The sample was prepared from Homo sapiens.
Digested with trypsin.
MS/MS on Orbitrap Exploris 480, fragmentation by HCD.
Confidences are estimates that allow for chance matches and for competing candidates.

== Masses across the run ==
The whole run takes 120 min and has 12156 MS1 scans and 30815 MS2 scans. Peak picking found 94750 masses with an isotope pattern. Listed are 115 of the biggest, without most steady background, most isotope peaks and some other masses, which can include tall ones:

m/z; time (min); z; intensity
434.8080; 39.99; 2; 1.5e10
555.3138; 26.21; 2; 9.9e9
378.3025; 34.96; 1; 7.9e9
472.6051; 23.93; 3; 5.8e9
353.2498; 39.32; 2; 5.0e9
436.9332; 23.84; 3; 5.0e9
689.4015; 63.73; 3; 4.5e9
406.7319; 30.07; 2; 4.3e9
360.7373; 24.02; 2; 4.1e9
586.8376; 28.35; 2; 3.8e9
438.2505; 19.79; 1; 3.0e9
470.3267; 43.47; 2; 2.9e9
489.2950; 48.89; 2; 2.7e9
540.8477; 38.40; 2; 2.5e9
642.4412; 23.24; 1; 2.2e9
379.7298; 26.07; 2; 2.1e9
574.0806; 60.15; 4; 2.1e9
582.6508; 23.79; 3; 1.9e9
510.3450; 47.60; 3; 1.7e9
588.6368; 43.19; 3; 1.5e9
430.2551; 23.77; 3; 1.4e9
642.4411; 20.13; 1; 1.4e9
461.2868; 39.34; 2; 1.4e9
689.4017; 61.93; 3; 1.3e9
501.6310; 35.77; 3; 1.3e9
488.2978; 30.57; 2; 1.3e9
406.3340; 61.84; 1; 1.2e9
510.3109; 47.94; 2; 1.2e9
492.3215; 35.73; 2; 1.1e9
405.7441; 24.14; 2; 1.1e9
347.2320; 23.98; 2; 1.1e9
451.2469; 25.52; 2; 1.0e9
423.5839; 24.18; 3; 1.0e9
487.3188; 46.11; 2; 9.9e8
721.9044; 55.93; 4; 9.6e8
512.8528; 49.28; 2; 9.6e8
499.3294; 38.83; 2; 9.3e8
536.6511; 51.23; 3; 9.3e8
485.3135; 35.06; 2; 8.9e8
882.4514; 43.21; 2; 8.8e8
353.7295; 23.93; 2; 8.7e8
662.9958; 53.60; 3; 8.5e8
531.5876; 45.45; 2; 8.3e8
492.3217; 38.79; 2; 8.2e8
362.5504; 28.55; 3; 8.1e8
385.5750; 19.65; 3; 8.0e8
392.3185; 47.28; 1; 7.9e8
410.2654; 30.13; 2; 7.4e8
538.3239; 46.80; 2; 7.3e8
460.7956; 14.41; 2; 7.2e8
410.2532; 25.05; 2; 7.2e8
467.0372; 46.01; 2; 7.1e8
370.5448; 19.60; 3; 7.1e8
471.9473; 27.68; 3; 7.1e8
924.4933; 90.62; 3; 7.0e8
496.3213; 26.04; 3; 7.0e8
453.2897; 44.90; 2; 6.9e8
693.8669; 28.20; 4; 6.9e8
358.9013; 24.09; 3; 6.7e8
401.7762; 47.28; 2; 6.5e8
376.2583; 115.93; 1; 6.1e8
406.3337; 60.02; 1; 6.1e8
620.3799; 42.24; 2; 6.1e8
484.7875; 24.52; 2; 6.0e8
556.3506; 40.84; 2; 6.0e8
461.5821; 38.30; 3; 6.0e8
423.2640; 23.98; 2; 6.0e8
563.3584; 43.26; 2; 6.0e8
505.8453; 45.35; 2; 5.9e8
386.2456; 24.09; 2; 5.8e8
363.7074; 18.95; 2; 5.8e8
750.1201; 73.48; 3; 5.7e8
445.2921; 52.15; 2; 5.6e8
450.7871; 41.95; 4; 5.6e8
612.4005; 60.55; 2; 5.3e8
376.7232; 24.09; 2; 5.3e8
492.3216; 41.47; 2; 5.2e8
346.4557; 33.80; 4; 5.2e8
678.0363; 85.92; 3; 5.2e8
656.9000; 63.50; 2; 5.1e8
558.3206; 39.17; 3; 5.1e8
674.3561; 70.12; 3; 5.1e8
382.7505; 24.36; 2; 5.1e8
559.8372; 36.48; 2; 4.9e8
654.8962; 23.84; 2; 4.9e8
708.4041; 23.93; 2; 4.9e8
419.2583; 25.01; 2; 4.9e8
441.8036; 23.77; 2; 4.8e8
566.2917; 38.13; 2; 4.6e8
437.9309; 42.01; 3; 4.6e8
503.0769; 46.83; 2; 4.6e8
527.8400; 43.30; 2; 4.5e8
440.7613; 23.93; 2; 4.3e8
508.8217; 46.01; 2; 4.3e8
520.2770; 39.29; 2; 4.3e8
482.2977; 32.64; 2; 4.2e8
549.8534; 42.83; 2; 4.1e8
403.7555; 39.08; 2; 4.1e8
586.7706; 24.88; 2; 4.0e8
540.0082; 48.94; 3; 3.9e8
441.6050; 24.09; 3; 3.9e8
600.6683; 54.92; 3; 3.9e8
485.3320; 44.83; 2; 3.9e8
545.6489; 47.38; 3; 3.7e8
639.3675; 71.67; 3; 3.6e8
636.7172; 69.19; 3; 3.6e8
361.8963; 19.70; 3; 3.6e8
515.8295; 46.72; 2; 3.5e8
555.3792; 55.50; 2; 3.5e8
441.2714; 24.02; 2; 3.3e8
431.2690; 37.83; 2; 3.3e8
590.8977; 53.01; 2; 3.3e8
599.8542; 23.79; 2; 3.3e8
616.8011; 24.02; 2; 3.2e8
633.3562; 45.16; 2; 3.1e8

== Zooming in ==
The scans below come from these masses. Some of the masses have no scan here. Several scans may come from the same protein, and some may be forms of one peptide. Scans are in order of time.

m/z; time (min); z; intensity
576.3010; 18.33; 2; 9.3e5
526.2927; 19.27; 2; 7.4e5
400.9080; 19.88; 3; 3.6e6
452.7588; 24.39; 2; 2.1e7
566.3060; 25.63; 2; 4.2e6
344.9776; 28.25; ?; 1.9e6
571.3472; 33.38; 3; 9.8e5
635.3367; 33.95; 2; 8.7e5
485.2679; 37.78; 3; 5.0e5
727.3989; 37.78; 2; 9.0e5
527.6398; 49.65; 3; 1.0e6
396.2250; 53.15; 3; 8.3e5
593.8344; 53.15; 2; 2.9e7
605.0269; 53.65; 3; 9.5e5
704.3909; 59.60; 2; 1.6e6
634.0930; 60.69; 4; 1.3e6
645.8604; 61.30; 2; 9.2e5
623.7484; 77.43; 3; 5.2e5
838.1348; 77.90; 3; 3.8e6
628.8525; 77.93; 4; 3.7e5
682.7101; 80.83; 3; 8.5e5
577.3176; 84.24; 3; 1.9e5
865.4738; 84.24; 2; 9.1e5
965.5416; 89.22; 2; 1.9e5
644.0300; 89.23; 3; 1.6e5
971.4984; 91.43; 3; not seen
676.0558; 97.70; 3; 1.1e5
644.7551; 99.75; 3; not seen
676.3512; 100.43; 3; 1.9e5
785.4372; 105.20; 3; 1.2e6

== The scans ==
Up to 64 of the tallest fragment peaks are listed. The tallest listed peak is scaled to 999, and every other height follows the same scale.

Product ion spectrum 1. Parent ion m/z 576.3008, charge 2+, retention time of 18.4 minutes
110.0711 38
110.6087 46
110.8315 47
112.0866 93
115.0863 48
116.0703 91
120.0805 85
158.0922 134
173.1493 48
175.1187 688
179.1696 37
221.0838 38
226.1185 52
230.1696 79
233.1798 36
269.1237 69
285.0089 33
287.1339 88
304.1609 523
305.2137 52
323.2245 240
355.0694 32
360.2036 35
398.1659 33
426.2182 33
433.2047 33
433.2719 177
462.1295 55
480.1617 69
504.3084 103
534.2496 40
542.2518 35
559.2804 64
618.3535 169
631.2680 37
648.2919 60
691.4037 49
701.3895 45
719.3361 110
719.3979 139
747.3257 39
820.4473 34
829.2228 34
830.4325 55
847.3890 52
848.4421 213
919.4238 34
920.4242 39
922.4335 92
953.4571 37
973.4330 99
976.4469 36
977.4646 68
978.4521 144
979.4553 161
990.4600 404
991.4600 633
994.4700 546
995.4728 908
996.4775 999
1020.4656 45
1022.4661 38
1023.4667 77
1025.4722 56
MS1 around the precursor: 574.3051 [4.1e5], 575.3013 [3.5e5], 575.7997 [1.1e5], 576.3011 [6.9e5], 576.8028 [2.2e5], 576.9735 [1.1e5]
Putative IDs:
1. [TMTpro]-QANTEER (99%)
Protein: Gelsolin (GSN, P06396)
Peak labels:
112.0866 → imm R-NH3
158.0922 → y1-NH3
175.1187 → y1
287.1339 → y2-NH3
304.1609 → y2
305.2137 → cleaved tag
433.2047 → y3
433.2719 → b1
504.3084 → b2
534.2496 → y4
618.3535 → b3
631.2680 → y5-NH3
648.2919 → y5
691.4037 → a4
701.3895 → b4-H2O
719.3361 → y6
719.3979 → b4
820.4473 → a5
830.4325 → b5-H2O
848.4421 → b5

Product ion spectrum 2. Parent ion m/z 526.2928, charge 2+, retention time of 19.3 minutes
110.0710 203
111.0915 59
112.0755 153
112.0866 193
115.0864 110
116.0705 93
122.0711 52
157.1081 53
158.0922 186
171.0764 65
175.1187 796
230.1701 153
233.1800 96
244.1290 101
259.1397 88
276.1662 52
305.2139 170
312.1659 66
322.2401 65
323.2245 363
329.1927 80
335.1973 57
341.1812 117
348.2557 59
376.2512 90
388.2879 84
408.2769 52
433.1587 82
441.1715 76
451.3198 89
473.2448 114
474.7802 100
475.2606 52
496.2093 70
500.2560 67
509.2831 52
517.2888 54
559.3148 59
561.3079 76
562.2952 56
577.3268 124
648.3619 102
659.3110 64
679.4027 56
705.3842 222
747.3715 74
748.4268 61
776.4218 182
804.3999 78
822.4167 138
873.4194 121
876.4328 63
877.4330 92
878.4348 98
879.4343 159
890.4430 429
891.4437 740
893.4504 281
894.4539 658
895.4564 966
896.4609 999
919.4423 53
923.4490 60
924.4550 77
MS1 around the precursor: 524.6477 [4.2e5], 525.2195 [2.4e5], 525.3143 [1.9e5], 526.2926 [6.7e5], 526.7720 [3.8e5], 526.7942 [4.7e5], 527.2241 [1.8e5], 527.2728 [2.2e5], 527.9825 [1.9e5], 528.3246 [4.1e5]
Putative IDs:
1. [TMTpro]-ANSAGATR (99%)
Protein: Gelsolin (GSN, P06396)
Peak labels:
112.0866 → imm R-NH3
157.1081 → y1-H2O
158.0922 → y1-NH3
175.1187 → y1
259.1397 → y2-NH3
276.1662 → y2
305.2139 → cleaved tag
329.1927 → y3-H2O
348.2557 → a1
376.2512 → b1
475.2606 → y5
517.2888 → precursor-H2O^2
559.3148 → b3-H2O
562.2952 → y6
577.3268 → b3
648.3619 → b4
659.3110 → y7-NH3
705.3842 → b5
748.4268 → a6
776.4218 → b6

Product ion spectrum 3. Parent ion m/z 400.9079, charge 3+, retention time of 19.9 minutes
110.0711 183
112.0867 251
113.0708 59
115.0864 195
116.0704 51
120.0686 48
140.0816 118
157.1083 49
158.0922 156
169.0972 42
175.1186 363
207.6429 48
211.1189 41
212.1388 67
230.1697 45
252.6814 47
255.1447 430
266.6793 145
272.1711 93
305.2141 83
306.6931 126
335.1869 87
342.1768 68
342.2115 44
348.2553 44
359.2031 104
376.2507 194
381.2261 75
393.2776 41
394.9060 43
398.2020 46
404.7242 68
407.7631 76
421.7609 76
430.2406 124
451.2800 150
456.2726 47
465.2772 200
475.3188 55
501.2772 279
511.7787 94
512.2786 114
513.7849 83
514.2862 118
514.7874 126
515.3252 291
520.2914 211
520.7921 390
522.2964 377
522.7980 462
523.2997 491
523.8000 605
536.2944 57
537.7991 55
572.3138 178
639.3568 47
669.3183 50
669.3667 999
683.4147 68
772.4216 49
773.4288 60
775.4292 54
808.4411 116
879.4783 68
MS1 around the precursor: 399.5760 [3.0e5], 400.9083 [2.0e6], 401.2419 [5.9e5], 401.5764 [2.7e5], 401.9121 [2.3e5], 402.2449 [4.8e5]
Putative IDs:
1. [TMTpro]-ARPAAASPR (99%)
Protein: LEM domain-containing protein 2 (LEMD2, Q8NC56)
Peak labels:
112.0867 → imm R-NH3
157.1083 → y1-H2O
158.0922 → y1-NH3
169.0972 → internal PA
175.1186 → y1
255.1447 → y2-NH3
266.6793 → b2^2
272.1711 → y2
305.2141 → cleaved tag
306.6931 → b3-NH3^2
335.1869 → y7^2
342.1768 → y3-NH3
342.2115 → b4-NH3^2
348.2553 → a1
359.2031 → y3
376.2507 → b1
394.9060 → precursor-H2O^3
398.2020 → internal PAAAS
404.7242 → y8-NH3^2
421.7609 → b6^2
430.2406 → y4
456.2726 → b7-H2O^2
465.2772 → b7^2
501.2772 → y5
515.3252 → b2-NH3
572.3138 → y6
669.3667 → y7
683.4147 → b4-NH3
808.4411 → y8-NH3

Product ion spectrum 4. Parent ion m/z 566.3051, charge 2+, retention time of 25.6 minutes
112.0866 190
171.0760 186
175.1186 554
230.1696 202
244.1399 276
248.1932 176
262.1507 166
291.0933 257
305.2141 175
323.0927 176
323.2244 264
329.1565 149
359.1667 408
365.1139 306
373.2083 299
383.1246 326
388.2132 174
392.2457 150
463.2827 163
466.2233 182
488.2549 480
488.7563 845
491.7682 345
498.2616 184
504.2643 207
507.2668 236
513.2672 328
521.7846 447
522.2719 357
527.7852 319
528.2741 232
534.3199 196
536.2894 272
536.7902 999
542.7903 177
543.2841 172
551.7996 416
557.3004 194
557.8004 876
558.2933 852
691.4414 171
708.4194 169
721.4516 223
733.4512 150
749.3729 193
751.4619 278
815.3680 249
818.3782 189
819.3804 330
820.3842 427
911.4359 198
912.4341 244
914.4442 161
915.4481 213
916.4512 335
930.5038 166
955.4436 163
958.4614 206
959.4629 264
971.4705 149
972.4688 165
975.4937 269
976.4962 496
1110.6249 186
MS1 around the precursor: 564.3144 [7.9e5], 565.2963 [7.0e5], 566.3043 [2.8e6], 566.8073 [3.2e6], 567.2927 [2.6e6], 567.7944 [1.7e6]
Putative IDs: unknown

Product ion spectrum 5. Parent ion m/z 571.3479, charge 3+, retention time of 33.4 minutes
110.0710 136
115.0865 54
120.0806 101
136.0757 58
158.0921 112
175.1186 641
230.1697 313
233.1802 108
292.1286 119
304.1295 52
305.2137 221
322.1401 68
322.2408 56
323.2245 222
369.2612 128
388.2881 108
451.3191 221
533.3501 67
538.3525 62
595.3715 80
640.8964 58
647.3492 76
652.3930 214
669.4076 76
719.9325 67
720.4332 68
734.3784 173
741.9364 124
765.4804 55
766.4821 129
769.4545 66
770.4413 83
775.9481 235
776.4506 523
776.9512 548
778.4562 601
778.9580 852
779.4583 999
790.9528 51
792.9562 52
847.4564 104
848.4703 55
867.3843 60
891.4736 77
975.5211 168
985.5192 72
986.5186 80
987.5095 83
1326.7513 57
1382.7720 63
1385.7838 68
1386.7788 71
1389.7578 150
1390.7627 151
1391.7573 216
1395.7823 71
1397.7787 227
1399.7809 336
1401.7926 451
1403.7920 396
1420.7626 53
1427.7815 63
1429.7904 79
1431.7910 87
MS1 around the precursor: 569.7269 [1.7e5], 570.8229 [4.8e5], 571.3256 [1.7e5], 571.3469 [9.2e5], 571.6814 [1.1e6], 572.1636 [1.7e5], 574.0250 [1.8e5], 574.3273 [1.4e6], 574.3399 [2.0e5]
Putative IDs:
1. [TMTpro]-K[TMTpro]QLSSQGTVR (99%)
Protein: E3 ubiquitin-protein ligase makorin-2 (MKRN2, Q9H000)
Peak labels:
158.0921 → y1-NH3
175.1186 → y1
305.2137 → cleaved tag
369.2612 → b1^2
533.3501 → b4^2
640.8964 → b6^2
647.3492 → y6
669.4076 → b7^2
719.9325 → b8^2
720.4332 → b8^2+i
734.3784 → y7
769.4545 → b9^2
847.4564 → y8
975.5211 → y9

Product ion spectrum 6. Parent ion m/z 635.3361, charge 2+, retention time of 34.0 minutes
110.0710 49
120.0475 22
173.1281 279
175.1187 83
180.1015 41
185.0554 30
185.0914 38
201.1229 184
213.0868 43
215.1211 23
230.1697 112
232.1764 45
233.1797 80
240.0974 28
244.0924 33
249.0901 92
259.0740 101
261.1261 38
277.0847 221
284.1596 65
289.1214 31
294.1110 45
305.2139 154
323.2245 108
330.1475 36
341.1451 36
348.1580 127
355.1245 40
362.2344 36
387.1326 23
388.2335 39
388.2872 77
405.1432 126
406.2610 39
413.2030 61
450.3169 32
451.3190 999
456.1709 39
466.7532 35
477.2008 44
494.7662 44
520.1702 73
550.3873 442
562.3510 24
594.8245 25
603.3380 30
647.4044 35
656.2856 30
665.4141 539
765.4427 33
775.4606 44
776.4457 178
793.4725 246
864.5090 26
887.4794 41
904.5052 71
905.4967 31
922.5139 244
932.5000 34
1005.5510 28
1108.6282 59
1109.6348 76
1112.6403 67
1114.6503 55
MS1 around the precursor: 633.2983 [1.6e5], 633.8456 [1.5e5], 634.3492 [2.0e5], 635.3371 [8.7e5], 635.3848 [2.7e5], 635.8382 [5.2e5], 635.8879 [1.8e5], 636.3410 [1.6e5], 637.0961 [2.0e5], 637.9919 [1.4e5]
Putative IDs:
1. SLM[Oxidation]EQDVK[TMTpro] (99%)
Protein: Fermitin family homolog 2 (FERMT2, Q96AC1)
Peak labels:
173.1281 → a2
201.1229 → b2
244.0924 → internal QD
249.0901 → internal M[Oxidation]E-CO
259.0740 → internal M[Oxidation]E-H2O
261.1261 → internal LM[Oxidation]
277.0847 → internal M[Oxidation]E
284.1596 → b3-CH4SO
305.2139 → cleaved tag
330.1475 → b3-H2O
348.1580 → b3
387.1326 → internal M[Oxidation]EQ-H2O
388.2335 → y4-H2O^2
405.1432 → internal M[Oxidation]EQ
413.2030 → b4-CH4SO
451.3190 → y1
477.2008 → b4
520.1702 → internal M[Oxidation]EQD
550.3873 → y2
603.3380 → precursor-CH4SO^2
647.4044 → y3-H2O
656.2856 → b6-CH4SO
665.4141 → y3
775.4606 → y4-H2O
776.4457 → y4-NH3
793.4725 → y4
904.5052 → y5-H2O
905.4967 → y5-NH3
922.5139 → y5
1005.5510 → y6-CH4SO

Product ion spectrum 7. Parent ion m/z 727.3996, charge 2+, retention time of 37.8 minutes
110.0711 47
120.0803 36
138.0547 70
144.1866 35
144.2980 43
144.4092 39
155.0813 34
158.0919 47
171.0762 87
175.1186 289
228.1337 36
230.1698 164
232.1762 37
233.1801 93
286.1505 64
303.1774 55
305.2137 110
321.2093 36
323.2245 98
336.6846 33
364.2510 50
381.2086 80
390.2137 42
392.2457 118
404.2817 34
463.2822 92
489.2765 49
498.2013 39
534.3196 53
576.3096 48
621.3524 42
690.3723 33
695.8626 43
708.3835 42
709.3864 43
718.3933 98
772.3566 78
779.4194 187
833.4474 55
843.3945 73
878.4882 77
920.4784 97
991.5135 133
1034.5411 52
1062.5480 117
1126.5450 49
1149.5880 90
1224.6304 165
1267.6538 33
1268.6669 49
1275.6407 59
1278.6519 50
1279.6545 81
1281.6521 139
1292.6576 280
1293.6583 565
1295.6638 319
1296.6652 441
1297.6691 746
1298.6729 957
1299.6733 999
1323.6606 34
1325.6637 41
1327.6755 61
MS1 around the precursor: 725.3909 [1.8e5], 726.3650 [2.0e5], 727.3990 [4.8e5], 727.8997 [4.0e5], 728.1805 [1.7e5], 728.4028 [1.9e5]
Putative IDs:
1. [TMTpro]-SAASSAVSSVGAR (99%)
Protein: Polycystin-2 (PKD2, Q13563)
Peak labels:
158.0919 → y1-NH3
175.1186 → y1
228.1337 → internal VGA
286.1505 → y3-NH3
303.1774 → y3
305.2137 → cleaved tag
364.2510 → a1
392.2457 → b1
463.2822 → b2
489.2765 → y5
534.3196 → b3
576.3096 → y6
621.3524 → b4
690.3723 → b5-H2O
708.3835 → b5
718.3933 → precursor-H2O^2
779.4194 → b6
833.4474 → y9
878.4882 → b7
920.4784 → y10
991.5135 → y11
1034.5411 → b9-H2O
1062.5480 → y12

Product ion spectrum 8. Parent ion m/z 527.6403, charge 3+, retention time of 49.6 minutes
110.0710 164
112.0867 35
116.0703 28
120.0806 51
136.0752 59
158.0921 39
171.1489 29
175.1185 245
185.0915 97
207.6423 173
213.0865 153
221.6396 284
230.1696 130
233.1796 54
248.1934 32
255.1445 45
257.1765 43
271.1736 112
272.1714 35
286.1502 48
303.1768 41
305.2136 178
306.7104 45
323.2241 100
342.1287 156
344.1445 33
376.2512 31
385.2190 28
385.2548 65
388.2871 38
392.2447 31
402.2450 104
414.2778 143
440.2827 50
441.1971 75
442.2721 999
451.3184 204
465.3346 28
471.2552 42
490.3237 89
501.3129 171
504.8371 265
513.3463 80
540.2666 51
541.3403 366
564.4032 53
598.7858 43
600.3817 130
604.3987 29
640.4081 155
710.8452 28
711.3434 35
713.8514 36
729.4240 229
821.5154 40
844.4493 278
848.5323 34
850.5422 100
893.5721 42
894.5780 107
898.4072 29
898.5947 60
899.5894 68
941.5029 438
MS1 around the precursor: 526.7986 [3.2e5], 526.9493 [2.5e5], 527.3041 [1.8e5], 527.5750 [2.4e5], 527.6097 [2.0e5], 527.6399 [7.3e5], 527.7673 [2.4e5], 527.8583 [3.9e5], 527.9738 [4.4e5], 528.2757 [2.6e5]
Putative IDs:
1. [TMTpro]-HVVPN[Deamidated]EVVVQR (99%)
Protein: Gelsolin (GSN, P06396)
Peak labels:
110.0710 → imm H
112.0867 → imm R-NH3
158.0921 → y1-NH3
175.1185 → y1
185.0915 → internal PN[Deamidated]-CO
213.0865 → internal PN[Deamidated]
221.6396 → b1^2
271.1736 → b2^2
286.1502 → y2-NH3
303.1768 → y2
305.2136 → cleaved tag
342.1287 → internal PN[Deamidated]E
344.1445 → internal N[Deamidated]EV
385.2190 → y3-NH3
402.2450 → y3
414.2778 → a1
441.1971 → internal VPN[Deamidated]E
442.2721 → b1
471.2552 → y8^2
501.3129 → y4
513.3463 → a2
540.2666 → internal PN[Deamidated]EVV
541.3403 → b2
600.3817 → y5
640.4081 → b3
729.4240 → y6
844.4493 → y7
941.5029 → y8

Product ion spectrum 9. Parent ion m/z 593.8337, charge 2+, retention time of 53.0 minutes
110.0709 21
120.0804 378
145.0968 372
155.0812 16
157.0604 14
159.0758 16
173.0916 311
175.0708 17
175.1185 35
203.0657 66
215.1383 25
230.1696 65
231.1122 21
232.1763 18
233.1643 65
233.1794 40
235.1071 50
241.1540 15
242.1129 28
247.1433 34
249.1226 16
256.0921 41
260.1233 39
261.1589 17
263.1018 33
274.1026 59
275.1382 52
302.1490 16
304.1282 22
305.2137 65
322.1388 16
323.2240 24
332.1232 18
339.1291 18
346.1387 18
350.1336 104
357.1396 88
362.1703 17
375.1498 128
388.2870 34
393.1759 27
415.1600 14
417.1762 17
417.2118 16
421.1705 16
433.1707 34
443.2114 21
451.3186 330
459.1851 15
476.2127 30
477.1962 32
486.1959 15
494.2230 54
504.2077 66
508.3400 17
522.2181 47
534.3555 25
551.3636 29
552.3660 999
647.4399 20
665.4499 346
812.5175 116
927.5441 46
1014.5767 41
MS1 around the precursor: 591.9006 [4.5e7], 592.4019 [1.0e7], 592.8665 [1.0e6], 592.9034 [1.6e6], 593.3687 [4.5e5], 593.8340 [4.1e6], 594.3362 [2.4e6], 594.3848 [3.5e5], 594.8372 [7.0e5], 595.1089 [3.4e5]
Putative IDs:
1. TASDFITK[TMTpro] (99%)
Protein: Gelsolin (GSN, P06396)
Peak labels:
120.0804 → imm F
145.0968 → a2
155.0812 → b2-H2O
159.0758 → internal AS
173.0916 → b2
175.0708 → internal SD-CO
203.0657 → internal SD
215.1383 → internal IT
233.1643 → internal FI-CO
235.1071 → internal DF-CO
242.1129 → b3-H2O
256.0921 → internal ASD-H2O
260.1233 → b3
261.1589 → internal FI
263.1018 → internal DF
274.1026 → internal ASD
305.2137 → cleaved tag
332.1232 → internal SDF-H2O
350.1336 → internal SDF
357.1396 → b4-H2O
375.1498 → b4
421.1705 → internal ASDF
451.3186 → y1
494.2230 → a5
504.2077 → b5-H2O
522.2181 → b5
534.3555 → y2-H2O
552.3660 → y2
647.4399 → y3-H2O
665.4499 → y3
812.5175 → y4
927.5441 → y5
1014.5767 → y6

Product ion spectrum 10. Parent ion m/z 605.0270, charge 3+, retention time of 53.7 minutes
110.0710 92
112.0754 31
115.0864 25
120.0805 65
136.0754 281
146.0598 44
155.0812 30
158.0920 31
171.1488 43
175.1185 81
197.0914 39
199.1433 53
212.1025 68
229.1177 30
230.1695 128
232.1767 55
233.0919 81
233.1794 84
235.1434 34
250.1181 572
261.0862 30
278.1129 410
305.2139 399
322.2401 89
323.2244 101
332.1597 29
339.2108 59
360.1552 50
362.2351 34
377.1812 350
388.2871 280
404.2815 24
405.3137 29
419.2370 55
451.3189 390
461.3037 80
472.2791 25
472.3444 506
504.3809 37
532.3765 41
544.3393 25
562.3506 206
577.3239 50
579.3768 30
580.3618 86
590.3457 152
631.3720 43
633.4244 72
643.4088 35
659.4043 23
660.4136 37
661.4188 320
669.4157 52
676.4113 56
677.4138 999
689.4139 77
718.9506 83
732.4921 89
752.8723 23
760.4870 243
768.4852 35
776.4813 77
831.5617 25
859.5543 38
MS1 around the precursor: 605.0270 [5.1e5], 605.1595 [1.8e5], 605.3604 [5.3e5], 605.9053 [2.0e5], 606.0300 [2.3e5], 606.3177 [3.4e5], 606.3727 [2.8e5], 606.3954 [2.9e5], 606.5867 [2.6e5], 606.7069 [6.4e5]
Putative IDs:
1. NYVVEK[TMTpro]VPEK[TMTpro] (99%)
Protein: L-amino-acid oxidase (IL4I1, Q96RQ9)
Peak labels:
136.0754 → imm Y
171.1488 → internal VV-CO
199.1433 → internal VV
229.1177 → internal VE
250.1181 → a2
261.0862 → b2-NH3
278.1129 → b2
305.2139 → cleaved tag
339.2108 → y3^2
360.1552 → b3-NH3
377.1812 → b3
451.3189 → y1
504.3809 → internal K[TMTpro]V-CO
532.3765 → internal K[TMTpro]V
562.3506 → y2-H2O
580.3618 → y2
643.4088 → internal VEK[TMTpro]-H2O
659.4043 → y3-H2O
660.4136 → y6-H2O^2
661.4188 → internal VEK[TMTpro]
669.4157 → y6^2
677.4138 → y3
718.9506 → y7^2
760.4870 → internal VVEK[TMTpro]
768.4852 → y8^2
776.4813 → y4

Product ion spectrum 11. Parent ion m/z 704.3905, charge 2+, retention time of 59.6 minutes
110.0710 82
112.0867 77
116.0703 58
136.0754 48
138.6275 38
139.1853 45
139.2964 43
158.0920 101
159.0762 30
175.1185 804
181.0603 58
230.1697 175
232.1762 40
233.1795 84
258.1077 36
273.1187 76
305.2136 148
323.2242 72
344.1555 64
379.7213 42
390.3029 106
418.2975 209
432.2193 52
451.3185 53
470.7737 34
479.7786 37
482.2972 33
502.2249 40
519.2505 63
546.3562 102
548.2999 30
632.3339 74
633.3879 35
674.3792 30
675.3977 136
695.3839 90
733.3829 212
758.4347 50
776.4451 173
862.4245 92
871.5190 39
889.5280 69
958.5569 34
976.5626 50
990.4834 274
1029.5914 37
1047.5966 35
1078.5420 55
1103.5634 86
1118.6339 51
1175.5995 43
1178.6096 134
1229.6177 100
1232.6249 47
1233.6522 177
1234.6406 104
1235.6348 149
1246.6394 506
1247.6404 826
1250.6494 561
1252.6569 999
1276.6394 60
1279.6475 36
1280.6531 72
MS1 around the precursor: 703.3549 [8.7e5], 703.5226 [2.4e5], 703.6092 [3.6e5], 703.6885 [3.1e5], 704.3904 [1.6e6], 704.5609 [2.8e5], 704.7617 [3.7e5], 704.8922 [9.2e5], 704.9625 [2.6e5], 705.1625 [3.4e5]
Putative IDs:
1. [TMTpro]-LQETLSAADR (99%)
Protein: DNA-dependent protein kinase catalytic subunit (PRKDC, P78527)
Peak labels:
112.0867 → imm R-NH3
158.0920 → y1-NH3
175.1185 → y1
258.1077 → internal AAD
273.1187 → y2-NH3
305.2136 → cleaved tag
344.1555 → y3-NH3
390.3029 → a1
418.2975 → b1
432.2193 → y4
502.2249 → y5-NH3
519.2505 → y5
546.3562 → b2
632.3339 → y6
675.3977 → b3
695.3839 → precursor-H2O^2
733.3829 → y7
758.4347 → b4-H2O
776.4451 → b4
862.4245 → y8
871.5190 → b5-H2O
889.5280 → b5
958.5569 → b6-H2O
976.5626 → b6
990.4834 → y9
1029.5914 → b7-H2O
1047.5966 → b7
1118.6339 → b8
1233.6522 → b9

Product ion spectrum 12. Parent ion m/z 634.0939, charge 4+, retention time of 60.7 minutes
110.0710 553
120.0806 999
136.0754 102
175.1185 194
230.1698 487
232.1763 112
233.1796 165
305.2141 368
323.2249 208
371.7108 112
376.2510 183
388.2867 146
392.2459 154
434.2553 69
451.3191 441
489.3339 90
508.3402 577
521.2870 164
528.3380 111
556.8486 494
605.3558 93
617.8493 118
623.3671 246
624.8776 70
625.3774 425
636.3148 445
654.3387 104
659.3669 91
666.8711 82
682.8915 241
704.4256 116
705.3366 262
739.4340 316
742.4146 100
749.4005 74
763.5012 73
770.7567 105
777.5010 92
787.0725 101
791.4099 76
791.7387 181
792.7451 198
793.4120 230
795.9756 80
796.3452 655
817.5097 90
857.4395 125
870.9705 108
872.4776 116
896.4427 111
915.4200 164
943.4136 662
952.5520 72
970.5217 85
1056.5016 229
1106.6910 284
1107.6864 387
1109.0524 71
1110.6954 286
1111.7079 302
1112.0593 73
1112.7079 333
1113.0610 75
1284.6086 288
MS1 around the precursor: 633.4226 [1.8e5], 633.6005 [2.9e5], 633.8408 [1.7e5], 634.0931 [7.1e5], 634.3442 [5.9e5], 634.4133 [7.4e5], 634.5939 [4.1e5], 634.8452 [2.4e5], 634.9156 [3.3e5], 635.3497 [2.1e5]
Putative IDs:
1. [TMTpro]-SEDC[Carbamidomethyl]FILDHGK[TMTpro]DGK[TMTpro] (99%)
Protein: Gelsolin (GSN, P06396)
Peak labels:
110.0710 → imm H
120.0806 → imm F
305.2141 → cleaved tag
392.2459 → b1
451.3191 → y1
508.3402 → y2
521.2870 → b2
528.3380 → y4^2
556.8486 → y5^2
605.3558 → y3-H2O
623.3671 → y3
625.3774 → y6^2
636.3148 → b3
682.8915 → y7^2
739.4340 → y8^2
742.4146 → internal DHGK[TMTpro]
795.9756 → y9^2
796.3452 → b4
915.4200 → a5
943.4136 → b5
1056.5016 → b6
1284.6086 → b8

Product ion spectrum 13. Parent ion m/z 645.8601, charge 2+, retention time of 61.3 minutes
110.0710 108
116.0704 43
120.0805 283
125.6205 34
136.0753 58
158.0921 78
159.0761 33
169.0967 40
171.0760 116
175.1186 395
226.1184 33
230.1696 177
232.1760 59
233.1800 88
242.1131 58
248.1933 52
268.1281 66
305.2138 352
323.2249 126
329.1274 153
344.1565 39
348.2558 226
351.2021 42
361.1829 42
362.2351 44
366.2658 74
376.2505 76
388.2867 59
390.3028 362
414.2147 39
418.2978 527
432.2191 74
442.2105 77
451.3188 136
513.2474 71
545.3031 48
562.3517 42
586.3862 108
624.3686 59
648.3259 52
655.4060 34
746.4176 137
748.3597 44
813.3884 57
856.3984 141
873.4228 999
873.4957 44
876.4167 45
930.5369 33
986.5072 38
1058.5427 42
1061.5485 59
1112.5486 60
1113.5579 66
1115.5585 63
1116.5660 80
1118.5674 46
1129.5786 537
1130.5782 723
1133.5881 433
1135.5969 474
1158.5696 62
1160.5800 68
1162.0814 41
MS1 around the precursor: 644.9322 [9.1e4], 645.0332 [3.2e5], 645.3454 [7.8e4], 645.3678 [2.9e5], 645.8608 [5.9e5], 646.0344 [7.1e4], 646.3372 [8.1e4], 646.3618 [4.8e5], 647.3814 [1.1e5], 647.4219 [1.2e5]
Putative IDs:
1. [TMTpro]-IPAC[Carbamidomethyl]IAGER (99%)
Protein: Neutrophil defensin 3 (DEFA3, P59666) (or a close relative)
Peak labels:
158.0921 → y1-NH3
175.1186 → y1
305.2138 → cleaved tag
329.1274 → internal PAC[Carbamidomethyl]
344.1565 → y3-NH3
361.1829 → y3
390.3028 → a1
418.2978 → b1
432.2191 → y4
442.2105 → internal PAC[Carbamidomethyl]I
513.2474 → internal PAC[Carbamidomethyl]IA
545.3031 → y5
586.3862 → b3
746.4176 → b4
856.3984 → y8-NH3
873.4228 → y8
930.5369 → b6

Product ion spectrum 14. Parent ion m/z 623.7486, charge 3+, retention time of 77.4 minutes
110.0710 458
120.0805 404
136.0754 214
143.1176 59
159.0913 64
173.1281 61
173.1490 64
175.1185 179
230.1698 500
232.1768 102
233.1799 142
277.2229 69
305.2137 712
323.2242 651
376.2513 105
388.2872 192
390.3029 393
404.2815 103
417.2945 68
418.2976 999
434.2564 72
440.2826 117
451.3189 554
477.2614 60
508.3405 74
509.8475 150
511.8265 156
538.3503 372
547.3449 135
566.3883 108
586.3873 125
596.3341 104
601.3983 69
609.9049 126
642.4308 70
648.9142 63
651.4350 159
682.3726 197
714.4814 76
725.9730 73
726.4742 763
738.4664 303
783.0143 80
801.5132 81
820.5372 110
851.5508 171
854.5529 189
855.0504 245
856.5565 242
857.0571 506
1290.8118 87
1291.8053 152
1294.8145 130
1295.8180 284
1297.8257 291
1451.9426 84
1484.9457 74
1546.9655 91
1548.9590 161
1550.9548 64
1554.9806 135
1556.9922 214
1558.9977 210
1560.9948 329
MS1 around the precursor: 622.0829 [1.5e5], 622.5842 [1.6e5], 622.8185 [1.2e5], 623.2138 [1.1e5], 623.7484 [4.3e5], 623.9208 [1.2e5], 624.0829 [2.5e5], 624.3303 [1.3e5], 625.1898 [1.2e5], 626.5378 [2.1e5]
Putative IDs:
1. [TMTpro]-LPAK[TMTpro]LSISK[TMTpro] (99%)
Protein: Caveolae-associated protein 1 (CAVIN1, Q6NZI2)
Peak labels:
305.2137 → cleaved tag
390.3029 → a1
418.2976 → b1
451.3189 → y1
509.8475 → b4^2
538.3503 → y2
566.3883 → b5^2
586.3873 → b3
601.3983 → b6-NH3^2
609.9049 → b6^2
642.4308 → y6^2
651.4350 → y3
714.4814 → internal PAK[TMTpro]L
726.4742 → y8^2
738.4664 → y4
801.5132 → internal PAK[TMTpro]LS
851.5508 → y5
1451.9426 → y8

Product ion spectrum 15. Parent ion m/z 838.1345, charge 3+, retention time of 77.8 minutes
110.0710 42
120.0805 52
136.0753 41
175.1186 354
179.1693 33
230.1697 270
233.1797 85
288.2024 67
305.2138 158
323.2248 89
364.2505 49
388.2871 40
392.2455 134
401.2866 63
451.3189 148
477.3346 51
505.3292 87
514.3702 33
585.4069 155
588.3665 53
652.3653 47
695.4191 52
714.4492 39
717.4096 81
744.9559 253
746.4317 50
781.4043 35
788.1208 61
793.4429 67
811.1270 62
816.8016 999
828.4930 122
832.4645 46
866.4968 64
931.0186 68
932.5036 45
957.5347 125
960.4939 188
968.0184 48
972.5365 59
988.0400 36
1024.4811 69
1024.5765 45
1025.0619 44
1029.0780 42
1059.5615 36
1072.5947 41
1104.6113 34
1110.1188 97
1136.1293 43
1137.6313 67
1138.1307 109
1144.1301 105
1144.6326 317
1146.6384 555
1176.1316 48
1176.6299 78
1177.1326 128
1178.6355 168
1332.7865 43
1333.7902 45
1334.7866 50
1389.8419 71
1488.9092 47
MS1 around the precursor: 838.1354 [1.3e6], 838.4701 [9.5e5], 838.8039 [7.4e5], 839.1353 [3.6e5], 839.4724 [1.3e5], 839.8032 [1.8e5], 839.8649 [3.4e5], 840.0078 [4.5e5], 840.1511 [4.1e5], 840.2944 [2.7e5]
Putative IDs:
1. [TMTpro]-SLM[Oxidation]EQDVK[TMTpro]ENEALLLR (99%)
Protein: Fermitin family homolog 2 (FERMT2, Q96AC1)
Peak labels:
175.1186 → y1
288.2024 → y2
305.2138 → cleaved tag
364.2505 → a1
392.2455 → b1
401.2866 → y3
477.3346 → a2
505.3292 → b2
514.3702 → y4
585.4069 → y5
588.3665 → b3-CH4SO
652.3653 → b3
695.4191 → y9^2
714.4492 → y6
717.4096 → b4-CH4SO
744.9559 → y10^2
781.4043 → b4
816.8016 → precursor-CH4SO^3
828.4930 → y7
832.4645 → precursor-NH3^3
866.4968 → y12^2
931.0186 → y13^2
957.5347 → y8
960.4939 → b6-CH4SO
1059.5615 → b7-CH4SO
1389.8419 → y9
1488.9092 → y10

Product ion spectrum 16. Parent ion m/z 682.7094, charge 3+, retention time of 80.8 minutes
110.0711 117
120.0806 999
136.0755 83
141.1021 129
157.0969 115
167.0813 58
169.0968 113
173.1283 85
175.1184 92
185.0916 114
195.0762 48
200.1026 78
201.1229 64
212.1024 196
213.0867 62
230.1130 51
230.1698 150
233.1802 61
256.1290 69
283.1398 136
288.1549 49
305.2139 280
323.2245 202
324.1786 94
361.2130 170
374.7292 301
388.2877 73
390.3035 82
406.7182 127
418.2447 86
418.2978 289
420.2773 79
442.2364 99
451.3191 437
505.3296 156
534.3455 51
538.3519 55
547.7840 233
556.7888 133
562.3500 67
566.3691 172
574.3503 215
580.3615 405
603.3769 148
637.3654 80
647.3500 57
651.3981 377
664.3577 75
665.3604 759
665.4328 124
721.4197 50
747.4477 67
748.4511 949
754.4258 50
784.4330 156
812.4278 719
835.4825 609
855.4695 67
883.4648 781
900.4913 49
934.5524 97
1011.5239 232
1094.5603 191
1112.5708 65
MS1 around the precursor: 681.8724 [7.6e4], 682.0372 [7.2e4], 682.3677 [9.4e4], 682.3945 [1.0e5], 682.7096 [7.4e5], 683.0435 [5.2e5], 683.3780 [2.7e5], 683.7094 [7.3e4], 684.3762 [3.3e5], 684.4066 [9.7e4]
Putative IDs:
1. [TMTpro]-LSC[Carbamidomethyl]FAQTVSPAEK[TMTpro] (99%)
Protein: Fascin (FSCN1, Q16658)
Peak labels:
120.0806 → imm F
141.1021 → internal PA-CO
157.0969 → internal SP-CO
167.0813 → internal SP-H2O
169.0968 → internal PA
173.1283 → internal TV-CO
185.0916 → internal SP
200.1026 → internal AQ
201.1229 → internal TV
212.1024 → internal QT-H2O
230.1130 → internal QT
256.1290 → internal SPA
288.1549 → internal TVS
305.2139 → cleaved tag
374.7292 → y4^2
390.3035 → a1
418.2447 → y5^2
418.2978 → b1
451.3191 → y1
505.3296 → b2
562.3500 → y2-H2O
580.3615 → y2
637.3654 → a3
647.3500 → b3-H2O
651.3981 → y3
665.3604 → b3
748.4511 → y4
784.4330 → a4
812.4278 → b4
835.4825 → y5
855.4695 → a5
883.4648 → b5
934.5524 → y6
1011.5239 → b6
1094.5603 → b7-H2O
1112.5708 → b7

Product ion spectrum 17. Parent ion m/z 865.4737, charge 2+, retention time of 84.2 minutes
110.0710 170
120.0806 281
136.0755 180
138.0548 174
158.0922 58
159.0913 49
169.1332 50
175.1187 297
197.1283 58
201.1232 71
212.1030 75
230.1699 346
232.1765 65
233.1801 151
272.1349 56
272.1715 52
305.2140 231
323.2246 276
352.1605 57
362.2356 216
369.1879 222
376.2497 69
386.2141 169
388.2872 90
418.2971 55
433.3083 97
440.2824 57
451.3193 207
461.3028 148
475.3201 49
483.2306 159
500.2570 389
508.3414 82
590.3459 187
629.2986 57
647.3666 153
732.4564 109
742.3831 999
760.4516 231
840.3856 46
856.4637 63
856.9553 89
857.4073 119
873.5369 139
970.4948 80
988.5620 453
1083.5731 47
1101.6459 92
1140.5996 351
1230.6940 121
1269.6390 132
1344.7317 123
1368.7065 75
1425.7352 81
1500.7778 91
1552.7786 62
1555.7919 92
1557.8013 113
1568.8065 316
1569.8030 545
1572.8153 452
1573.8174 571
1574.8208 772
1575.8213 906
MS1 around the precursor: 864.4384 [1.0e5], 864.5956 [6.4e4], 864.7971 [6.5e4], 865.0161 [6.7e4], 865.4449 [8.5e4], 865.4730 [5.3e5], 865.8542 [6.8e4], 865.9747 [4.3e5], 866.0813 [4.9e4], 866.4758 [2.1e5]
Putative IDs:
1. [TMTpro]-GVEGLIDIENPNR (99%)
Protein: 28 kDa heat- and acid-stable phosphoprotein (PDAP1, Q13442)
Peak labels:
158.0922 → y1-NH3
175.1187 → y1
212.1030 → internal NP
272.1349 → y2-NH3
305.2140 → cleaved tag
362.2356 → b1
369.1879 → y3-NH3
386.2141 → y3
433.3083 → a2
461.3028 → b2
483.2306 → y4-NH3
500.2570 → y4
590.3459 → b3
629.2986 → y5
647.3666 → b4
732.4564 → a5
742.3831 → y6
760.4516 → b5
840.3856 → y7-NH3
856.4637 → precursor-H2O^2
856.9553 → precursor-NH3^2
857.4073 → y7
873.5369 → b6
970.4948 → y8
988.5620 → b7
1083.5731 → y9
1101.6459 → b8
1140.5996 → y10
1230.6940 → b9
1269.6390 → y11
1344.7317 → b10
1368.7065 → y12

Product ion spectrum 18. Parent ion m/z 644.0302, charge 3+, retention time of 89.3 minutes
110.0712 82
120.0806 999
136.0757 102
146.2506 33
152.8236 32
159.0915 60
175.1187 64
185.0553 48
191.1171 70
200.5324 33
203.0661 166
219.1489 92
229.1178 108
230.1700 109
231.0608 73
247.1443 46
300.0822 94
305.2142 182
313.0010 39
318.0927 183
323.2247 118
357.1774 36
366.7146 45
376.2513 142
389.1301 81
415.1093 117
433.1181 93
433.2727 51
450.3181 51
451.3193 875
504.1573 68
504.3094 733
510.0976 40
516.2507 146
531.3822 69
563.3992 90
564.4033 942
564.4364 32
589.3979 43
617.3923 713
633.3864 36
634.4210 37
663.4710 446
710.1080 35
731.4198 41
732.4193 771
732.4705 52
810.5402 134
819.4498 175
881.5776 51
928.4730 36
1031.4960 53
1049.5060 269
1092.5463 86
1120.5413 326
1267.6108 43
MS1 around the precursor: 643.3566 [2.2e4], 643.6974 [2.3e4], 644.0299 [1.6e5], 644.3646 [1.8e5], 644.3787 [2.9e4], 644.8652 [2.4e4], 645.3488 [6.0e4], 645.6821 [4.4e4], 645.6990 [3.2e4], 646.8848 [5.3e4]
Putative IDs:
1. [TMTpro]-AGALN[Deamidated]SN[Deamidated]DAFVLK[TMTpro] (99%)
Protein: Gelsolin (GSN, P06396)
Peak labels:
120.0806 → imm F
185.0553 → internal N[Deamidated]S-H2O
203.0661 → internal N[Deamidated]S
219.1489 → internal FV-CO
229.1178 → internal LN[Deamidated]
231.0608 → internal N[Deamidated]D
247.1443 → internal FV
300.0822 → internal N[Deamidated]SN[Deamidated]-H2O
305.2142 → cleaved tag
318.0927 → internal N[Deamidated]SN[Deamidated]
357.1774 → internal GALN[Deamidated]
376.2513 → b1
389.1301 → internal SN[Deamidated]DA
433.1181 → internal N[Deamidated]SN[Deamidated]D
433.2727 → b2
451.3193 → y1
504.3094 → b3
564.4033 → y2
589.3979 → a4
617.3923 → b4
663.4710 → y3
732.4193 → b5
810.5402 → y4
819.4498 → b6
881.5776 → y5
1031.4960 → b8-H2O
1049.5060 → b8
1092.5463 → a9
1120.5413 → b9
1267.6108 → b10

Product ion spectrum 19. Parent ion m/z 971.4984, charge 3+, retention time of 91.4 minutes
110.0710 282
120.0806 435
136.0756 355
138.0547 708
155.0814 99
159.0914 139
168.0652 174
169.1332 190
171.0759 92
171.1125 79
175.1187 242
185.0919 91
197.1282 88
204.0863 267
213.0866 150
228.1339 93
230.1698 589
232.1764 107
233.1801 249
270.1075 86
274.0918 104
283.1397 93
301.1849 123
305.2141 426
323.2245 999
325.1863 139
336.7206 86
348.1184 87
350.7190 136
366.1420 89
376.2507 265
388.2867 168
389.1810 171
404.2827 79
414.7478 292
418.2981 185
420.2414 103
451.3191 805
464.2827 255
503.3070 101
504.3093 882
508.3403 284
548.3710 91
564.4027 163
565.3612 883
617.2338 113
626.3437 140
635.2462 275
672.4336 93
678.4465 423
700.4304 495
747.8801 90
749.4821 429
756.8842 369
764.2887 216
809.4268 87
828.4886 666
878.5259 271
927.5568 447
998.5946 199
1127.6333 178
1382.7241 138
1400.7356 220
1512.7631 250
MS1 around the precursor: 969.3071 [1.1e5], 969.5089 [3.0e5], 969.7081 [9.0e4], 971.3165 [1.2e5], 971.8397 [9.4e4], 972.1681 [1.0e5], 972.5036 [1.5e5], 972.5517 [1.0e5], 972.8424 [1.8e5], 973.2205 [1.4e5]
Putative IDs:
1. [TMTpro]-AQPVQVAEGSEPDGFW[Dioxidation]EALGGK[TMTpro] (85%)
Protein: Gelsolin (GSN, P06396)
Peak labels:
120.0806 → imm F
159.0914 → imm W
169.1332 → internal PV-CO
171.1125 → internal VA
185.0919 → internal PD-CO
197.1282 → internal PV
213.0866 → internal PD
228.1339 → internal VQ
270.1075 → internal PDG
305.2141 → cleaved tag
325.1863 → internal QPV
348.1184 → internal W[Dioxidation]E
366.1420 → internal FW[Dioxidation]
376.2507 → b1
451.3191 → y1
504.3093 → b2
508.3403 → y2
565.3612 → y3
635.2462 → internal PDGFW[Dioxidation]
672.4336 → a4
678.4465 → y4
700.4304 → b4
747.8801 → y11-H2O^2
749.4821 → y5
756.8842 → y11^2
764.2887 → internal PDGFW[Dioxidation]E
828.4886 → b5
878.5259 → y6
927.5568 → b6
998.5946 → b7
1127.6333 → b8
1382.7241 → b11-H2O
1400.7356 → b11
1512.7631 → y11

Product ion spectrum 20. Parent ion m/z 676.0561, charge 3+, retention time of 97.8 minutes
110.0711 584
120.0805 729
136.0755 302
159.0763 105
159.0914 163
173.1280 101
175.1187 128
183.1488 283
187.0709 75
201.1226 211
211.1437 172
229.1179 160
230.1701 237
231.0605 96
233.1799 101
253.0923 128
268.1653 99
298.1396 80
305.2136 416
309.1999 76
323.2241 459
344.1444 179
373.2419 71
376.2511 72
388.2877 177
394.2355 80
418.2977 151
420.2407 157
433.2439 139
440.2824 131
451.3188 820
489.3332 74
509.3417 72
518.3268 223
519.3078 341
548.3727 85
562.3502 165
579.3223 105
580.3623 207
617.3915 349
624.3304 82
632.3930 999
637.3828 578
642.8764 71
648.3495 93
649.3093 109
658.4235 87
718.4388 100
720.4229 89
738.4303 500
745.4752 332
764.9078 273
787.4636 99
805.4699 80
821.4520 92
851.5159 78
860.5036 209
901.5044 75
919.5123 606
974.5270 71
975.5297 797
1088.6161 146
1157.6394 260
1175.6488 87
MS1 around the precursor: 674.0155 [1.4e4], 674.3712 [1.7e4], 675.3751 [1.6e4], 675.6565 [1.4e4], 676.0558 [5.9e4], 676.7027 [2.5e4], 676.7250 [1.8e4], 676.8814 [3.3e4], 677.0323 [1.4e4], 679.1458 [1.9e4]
Putative IDs:
1. [TMTpro]-DVILDDLSLTGEK[TMTpro] (99%)
Protein: Dysferlin (DYSF, O75923)
Peak labels:
159.0763 → internal TG
173.1280 → internal LS-CO
187.0709 → internal GE
201.1226 → internal LS
229.1179 → internal LD
231.0605 → internal DD
305.2136 → cleaved tag
344.1444 → internal LDD
420.2407 → b1
451.3188 → y1
519.3078 → b2
562.3502 → y2-H2O
580.3623 → y2
632.3930 → b3
637.3828 → y3
720.4229 → y4-H2O
738.4303 → y4
745.4752 → b4
851.5159 → y5
860.5036 → b5
975.5297 → b6
1088.6161 → b7
1157.6394 → b8-H2O
1175.6488 → b8

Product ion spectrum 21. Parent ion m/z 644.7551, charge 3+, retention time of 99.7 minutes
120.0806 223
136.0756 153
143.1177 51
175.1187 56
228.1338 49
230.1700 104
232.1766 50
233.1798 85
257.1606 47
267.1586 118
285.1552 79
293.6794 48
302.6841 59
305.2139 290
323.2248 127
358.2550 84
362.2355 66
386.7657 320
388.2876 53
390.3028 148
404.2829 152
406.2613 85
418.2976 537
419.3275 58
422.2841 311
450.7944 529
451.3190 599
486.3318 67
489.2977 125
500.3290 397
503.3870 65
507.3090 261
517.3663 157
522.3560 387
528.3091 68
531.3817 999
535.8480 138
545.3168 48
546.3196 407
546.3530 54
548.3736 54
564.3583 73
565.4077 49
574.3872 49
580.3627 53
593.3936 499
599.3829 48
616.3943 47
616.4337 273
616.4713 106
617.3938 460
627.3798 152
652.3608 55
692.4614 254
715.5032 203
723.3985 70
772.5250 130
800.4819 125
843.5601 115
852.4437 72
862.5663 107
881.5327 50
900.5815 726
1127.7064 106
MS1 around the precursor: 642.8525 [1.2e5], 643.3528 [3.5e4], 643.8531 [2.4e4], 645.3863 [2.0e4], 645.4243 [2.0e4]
Putative IDs:
1. [TMTpro]-VIVVGAGVAGLVAAK[TMTpro] (99%)
Protein: L-amino-acid oxidase (IL4I1, Q96RQ9)
Peak labels:
228.1338 → internal VGA
285.1552 → internal VGAG
305.2139 → cleaved tag
404.2829 → b1
451.3190 → y1
517.3663 → b2
522.3560 → y2
593.3936 → y3
616.4337 → b3
692.4614 → y4
715.5032 → b4
772.5250 → b5
843.5601 → b6
862.5663 → y6
900.5815 → b7
1127.7064 → b10

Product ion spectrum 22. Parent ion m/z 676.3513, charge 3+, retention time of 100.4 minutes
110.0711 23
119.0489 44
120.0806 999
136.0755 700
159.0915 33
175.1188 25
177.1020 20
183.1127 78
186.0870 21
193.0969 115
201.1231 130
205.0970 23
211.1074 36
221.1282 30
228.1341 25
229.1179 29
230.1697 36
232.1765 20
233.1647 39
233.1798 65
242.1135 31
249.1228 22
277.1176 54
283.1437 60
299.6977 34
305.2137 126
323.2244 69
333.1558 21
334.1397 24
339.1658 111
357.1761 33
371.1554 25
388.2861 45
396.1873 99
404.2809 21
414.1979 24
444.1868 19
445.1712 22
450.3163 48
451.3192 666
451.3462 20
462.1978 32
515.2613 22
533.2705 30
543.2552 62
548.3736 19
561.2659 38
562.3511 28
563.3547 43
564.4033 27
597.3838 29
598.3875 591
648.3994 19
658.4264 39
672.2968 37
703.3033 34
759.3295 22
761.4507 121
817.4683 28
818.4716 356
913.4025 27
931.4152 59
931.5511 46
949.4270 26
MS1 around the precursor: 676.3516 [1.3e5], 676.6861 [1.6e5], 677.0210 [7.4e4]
Putative IDs:
1. EVQGFESATFLGYFK[TMTpro] (99%)
Protein: Gelsolin (GSN, P06396)
Peak labels:
120.0806 → imm F
136.0755 → imm Y
177.1020 → internal GF-CO
186.0870 → internal QG
201.1231 → a2
205.0970 → internal GF
211.1074 → b2-H2O
221.1282 → internal TF-CO
228.1341 → internal VQ
229.1179 → b2
249.1228 → internal TF
277.1176 → internal FE
299.6977 → y2^2
305.2137 → cleaved tag
333.1558 → internal QGF
334.1397 → internal GFE
339.1658 → b3-H2O
357.1761 → b3
396.1873 → b4-H2O
414.1979 → b4
451.3192 → y1
462.1978 → internal QGFE
533.2705 → a5
543.2552 → b5-H2O
561.2659 → b5
598.3875 → y2
672.2968 → b6-H2O
759.3295 → b7-H2O
761.4507 → y3
818.4716 → y4
931.4152 → b9-H2O
931.5511 → y5
949.4270 → b9

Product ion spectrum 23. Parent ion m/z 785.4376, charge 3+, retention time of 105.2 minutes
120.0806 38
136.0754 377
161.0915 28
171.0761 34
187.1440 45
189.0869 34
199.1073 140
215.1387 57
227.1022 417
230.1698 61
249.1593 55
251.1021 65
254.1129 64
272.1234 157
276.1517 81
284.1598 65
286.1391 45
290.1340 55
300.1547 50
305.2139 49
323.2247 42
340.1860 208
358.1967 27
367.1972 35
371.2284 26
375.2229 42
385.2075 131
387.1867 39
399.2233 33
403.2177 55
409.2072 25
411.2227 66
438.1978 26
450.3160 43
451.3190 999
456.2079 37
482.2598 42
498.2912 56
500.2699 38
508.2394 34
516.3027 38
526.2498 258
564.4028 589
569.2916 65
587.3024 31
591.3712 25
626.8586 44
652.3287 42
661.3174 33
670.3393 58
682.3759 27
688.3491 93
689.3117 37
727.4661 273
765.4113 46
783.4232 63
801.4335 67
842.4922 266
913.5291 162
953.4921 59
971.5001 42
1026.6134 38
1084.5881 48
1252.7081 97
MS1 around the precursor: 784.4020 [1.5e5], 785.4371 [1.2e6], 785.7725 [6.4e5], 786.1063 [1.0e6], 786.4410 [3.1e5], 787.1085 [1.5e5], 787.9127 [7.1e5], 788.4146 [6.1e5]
Putative IDs:
1. TSTILGDITSIPELADYIK[TMTpro] (99%)
Protein: Fermitin family homolog 2 (FERMT2, Q96AC1)
Peak labels:
136.0754 → imm Y
161.0915 → a2
171.0761 → b2-H2O
187.1440 → internal TI-CO
189.0869 → b2
199.1073 → internal PE-CO
215.1387 → internal TI
227.1022 → internal PE
272.1234 → b3-H2O
286.1391 → internal LGD
290.1340 → b3
300.1547 → internal LAD
305.2139 → cleaved tag
340.1860 → internal IPE
375.2229 → a4
385.2075 → b4-H2O
387.1867 → internal GDIT
399.2233 → internal ILGD
403.2177 → b4
411.2227 → internal PELA
451.3190 → y1
498.2912 → b5-H2O
516.3027 → b5
526.2498 → internal PELAD
564.4028 → y2
626.8586 → y8^2
670.3393 → b7-H2O
688.3491 → b7
689.3117 → internal PELADY
727.4661 → y3
783.4232 → b8-H2O
801.4335 → b8
842.4922 → y4
913.5291 → y5
971.5001 → b10-H2O
1026.6134 → y6
1084.5881 → b11-H2O
1252.7081 → y8

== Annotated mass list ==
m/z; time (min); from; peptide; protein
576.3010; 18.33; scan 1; [TMTpro]-QANTEER; GSN
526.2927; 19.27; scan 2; [TMTpro]-ANSAGATR; GSN
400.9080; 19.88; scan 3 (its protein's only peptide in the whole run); [TMTpro]-ARPAAASPR; LEMD2 (rests on one peptide)
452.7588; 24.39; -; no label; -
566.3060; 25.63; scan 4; no label; -
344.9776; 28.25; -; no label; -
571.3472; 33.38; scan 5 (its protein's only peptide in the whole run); [TMTpro]-K[TMTpro]QLSSQGTVR; MKRN2 (rests on one peptide)
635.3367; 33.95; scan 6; SLM[Oxidation]EQDVK[TMTpro]; FERMT2
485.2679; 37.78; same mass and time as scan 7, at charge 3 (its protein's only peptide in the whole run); [TMTpro]-SAASSAVSSVGAR; PKD2 (rests on one peptide)
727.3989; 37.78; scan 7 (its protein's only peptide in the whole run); [TMTpro]-SAASSAVSSVGAR; PKD2 (rests on one peptide)
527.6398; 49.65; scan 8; [TMTpro]-HVVPN[Deamidated]EVVVQR; GSN
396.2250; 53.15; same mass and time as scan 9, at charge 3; TASDFITK[TMTpro]; GSN
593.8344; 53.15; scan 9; TASDFITK[TMTpro]; GSN
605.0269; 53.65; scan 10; NYVVEK[TMTpro]VPEK[TMTpro]; IL4I1
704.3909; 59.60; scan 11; [TMTpro]-LQETLSAADR; PRKDC
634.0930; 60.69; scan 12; [TMTpro]-SEDC[Carbamidomethyl]FILDHGK[TMTpro]DGK[TMTpro]; GSN
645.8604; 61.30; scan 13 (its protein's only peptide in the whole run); [TMTpro]-IPAC[Carbamidomethyl]IAGER; DEFA3 (or a close relative) (rests on one peptide)
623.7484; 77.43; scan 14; [TMTpro]-LPAK[TMTpro]LSISK[TMTpro]; CAVIN1
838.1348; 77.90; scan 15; [TMTpro]-SLM[Oxidation]EQDVK[TMTpro]ENEALLLR; FERMT2
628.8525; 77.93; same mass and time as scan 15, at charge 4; [TMTpro]-SLM[Oxidation]EQDVK[TMTpro]ENEALLLR; FERMT2
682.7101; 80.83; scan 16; [TMTpro]-LSC[Carbamidomethyl]FAQTVSPAEK[TMTpro]; FSCN1
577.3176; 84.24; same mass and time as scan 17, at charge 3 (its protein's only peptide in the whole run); [TMTpro]-GVEGLIDIENPNR; PDAP1 (rests on one peptide)
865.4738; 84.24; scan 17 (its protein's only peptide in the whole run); [TMTpro]-GVEGLIDIENPNR; PDAP1 (rests on one peptide)
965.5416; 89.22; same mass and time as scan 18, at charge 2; [TMTpro]-AGALN[Deamidated]SN[Deamidated]DAFVLK[TMTpro]; GSN
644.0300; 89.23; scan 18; [TMTpro]-AGALN[Deamidated]SN[Deamidated]DAFVLK[TMTpro]; GSN
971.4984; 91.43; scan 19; [TMTpro]-AQPVQVAEGSEPDGFW[Dioxidation]EALGGK[TMTpro]; GSN
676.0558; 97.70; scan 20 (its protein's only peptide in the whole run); [TMTpro]-DVILDDLSLTGEK[TMTpro]; DYSF (rests on one peptide)
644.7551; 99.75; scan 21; [TMTpro]-VIVVGAGVAGLVAAK[TMTpro]; IL4I1
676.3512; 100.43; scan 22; EVQGFESATFLGYFK[TMTpro]; GSN
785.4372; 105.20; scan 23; TSTILGDITSIPELADYIK[TMTpro]; FERMT2

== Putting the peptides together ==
- Scans 1, 2, 8, 9, 12, 18, 19 and 22: 8 peptides of Gelsolin (GSN, P06396). These scans cover residues 148-162, 178-188, 328-341, 349-355, 361-368, 570-577, 585-597 and 627-648 of its 782 residues.
- Scans 6, 15 and 23: 3 peptides of Fermitin family homolog 2 (FERMT2, Q96AC1). These scans cover residues 258-273 and 362-380 of its 680 residues.
- Scans 10 and 21: 2 peptides of L-amino-acid oxidase (IL4I1, Q96RQ9). These scans cover residues 62-76 and 156-165 of its 567 residues.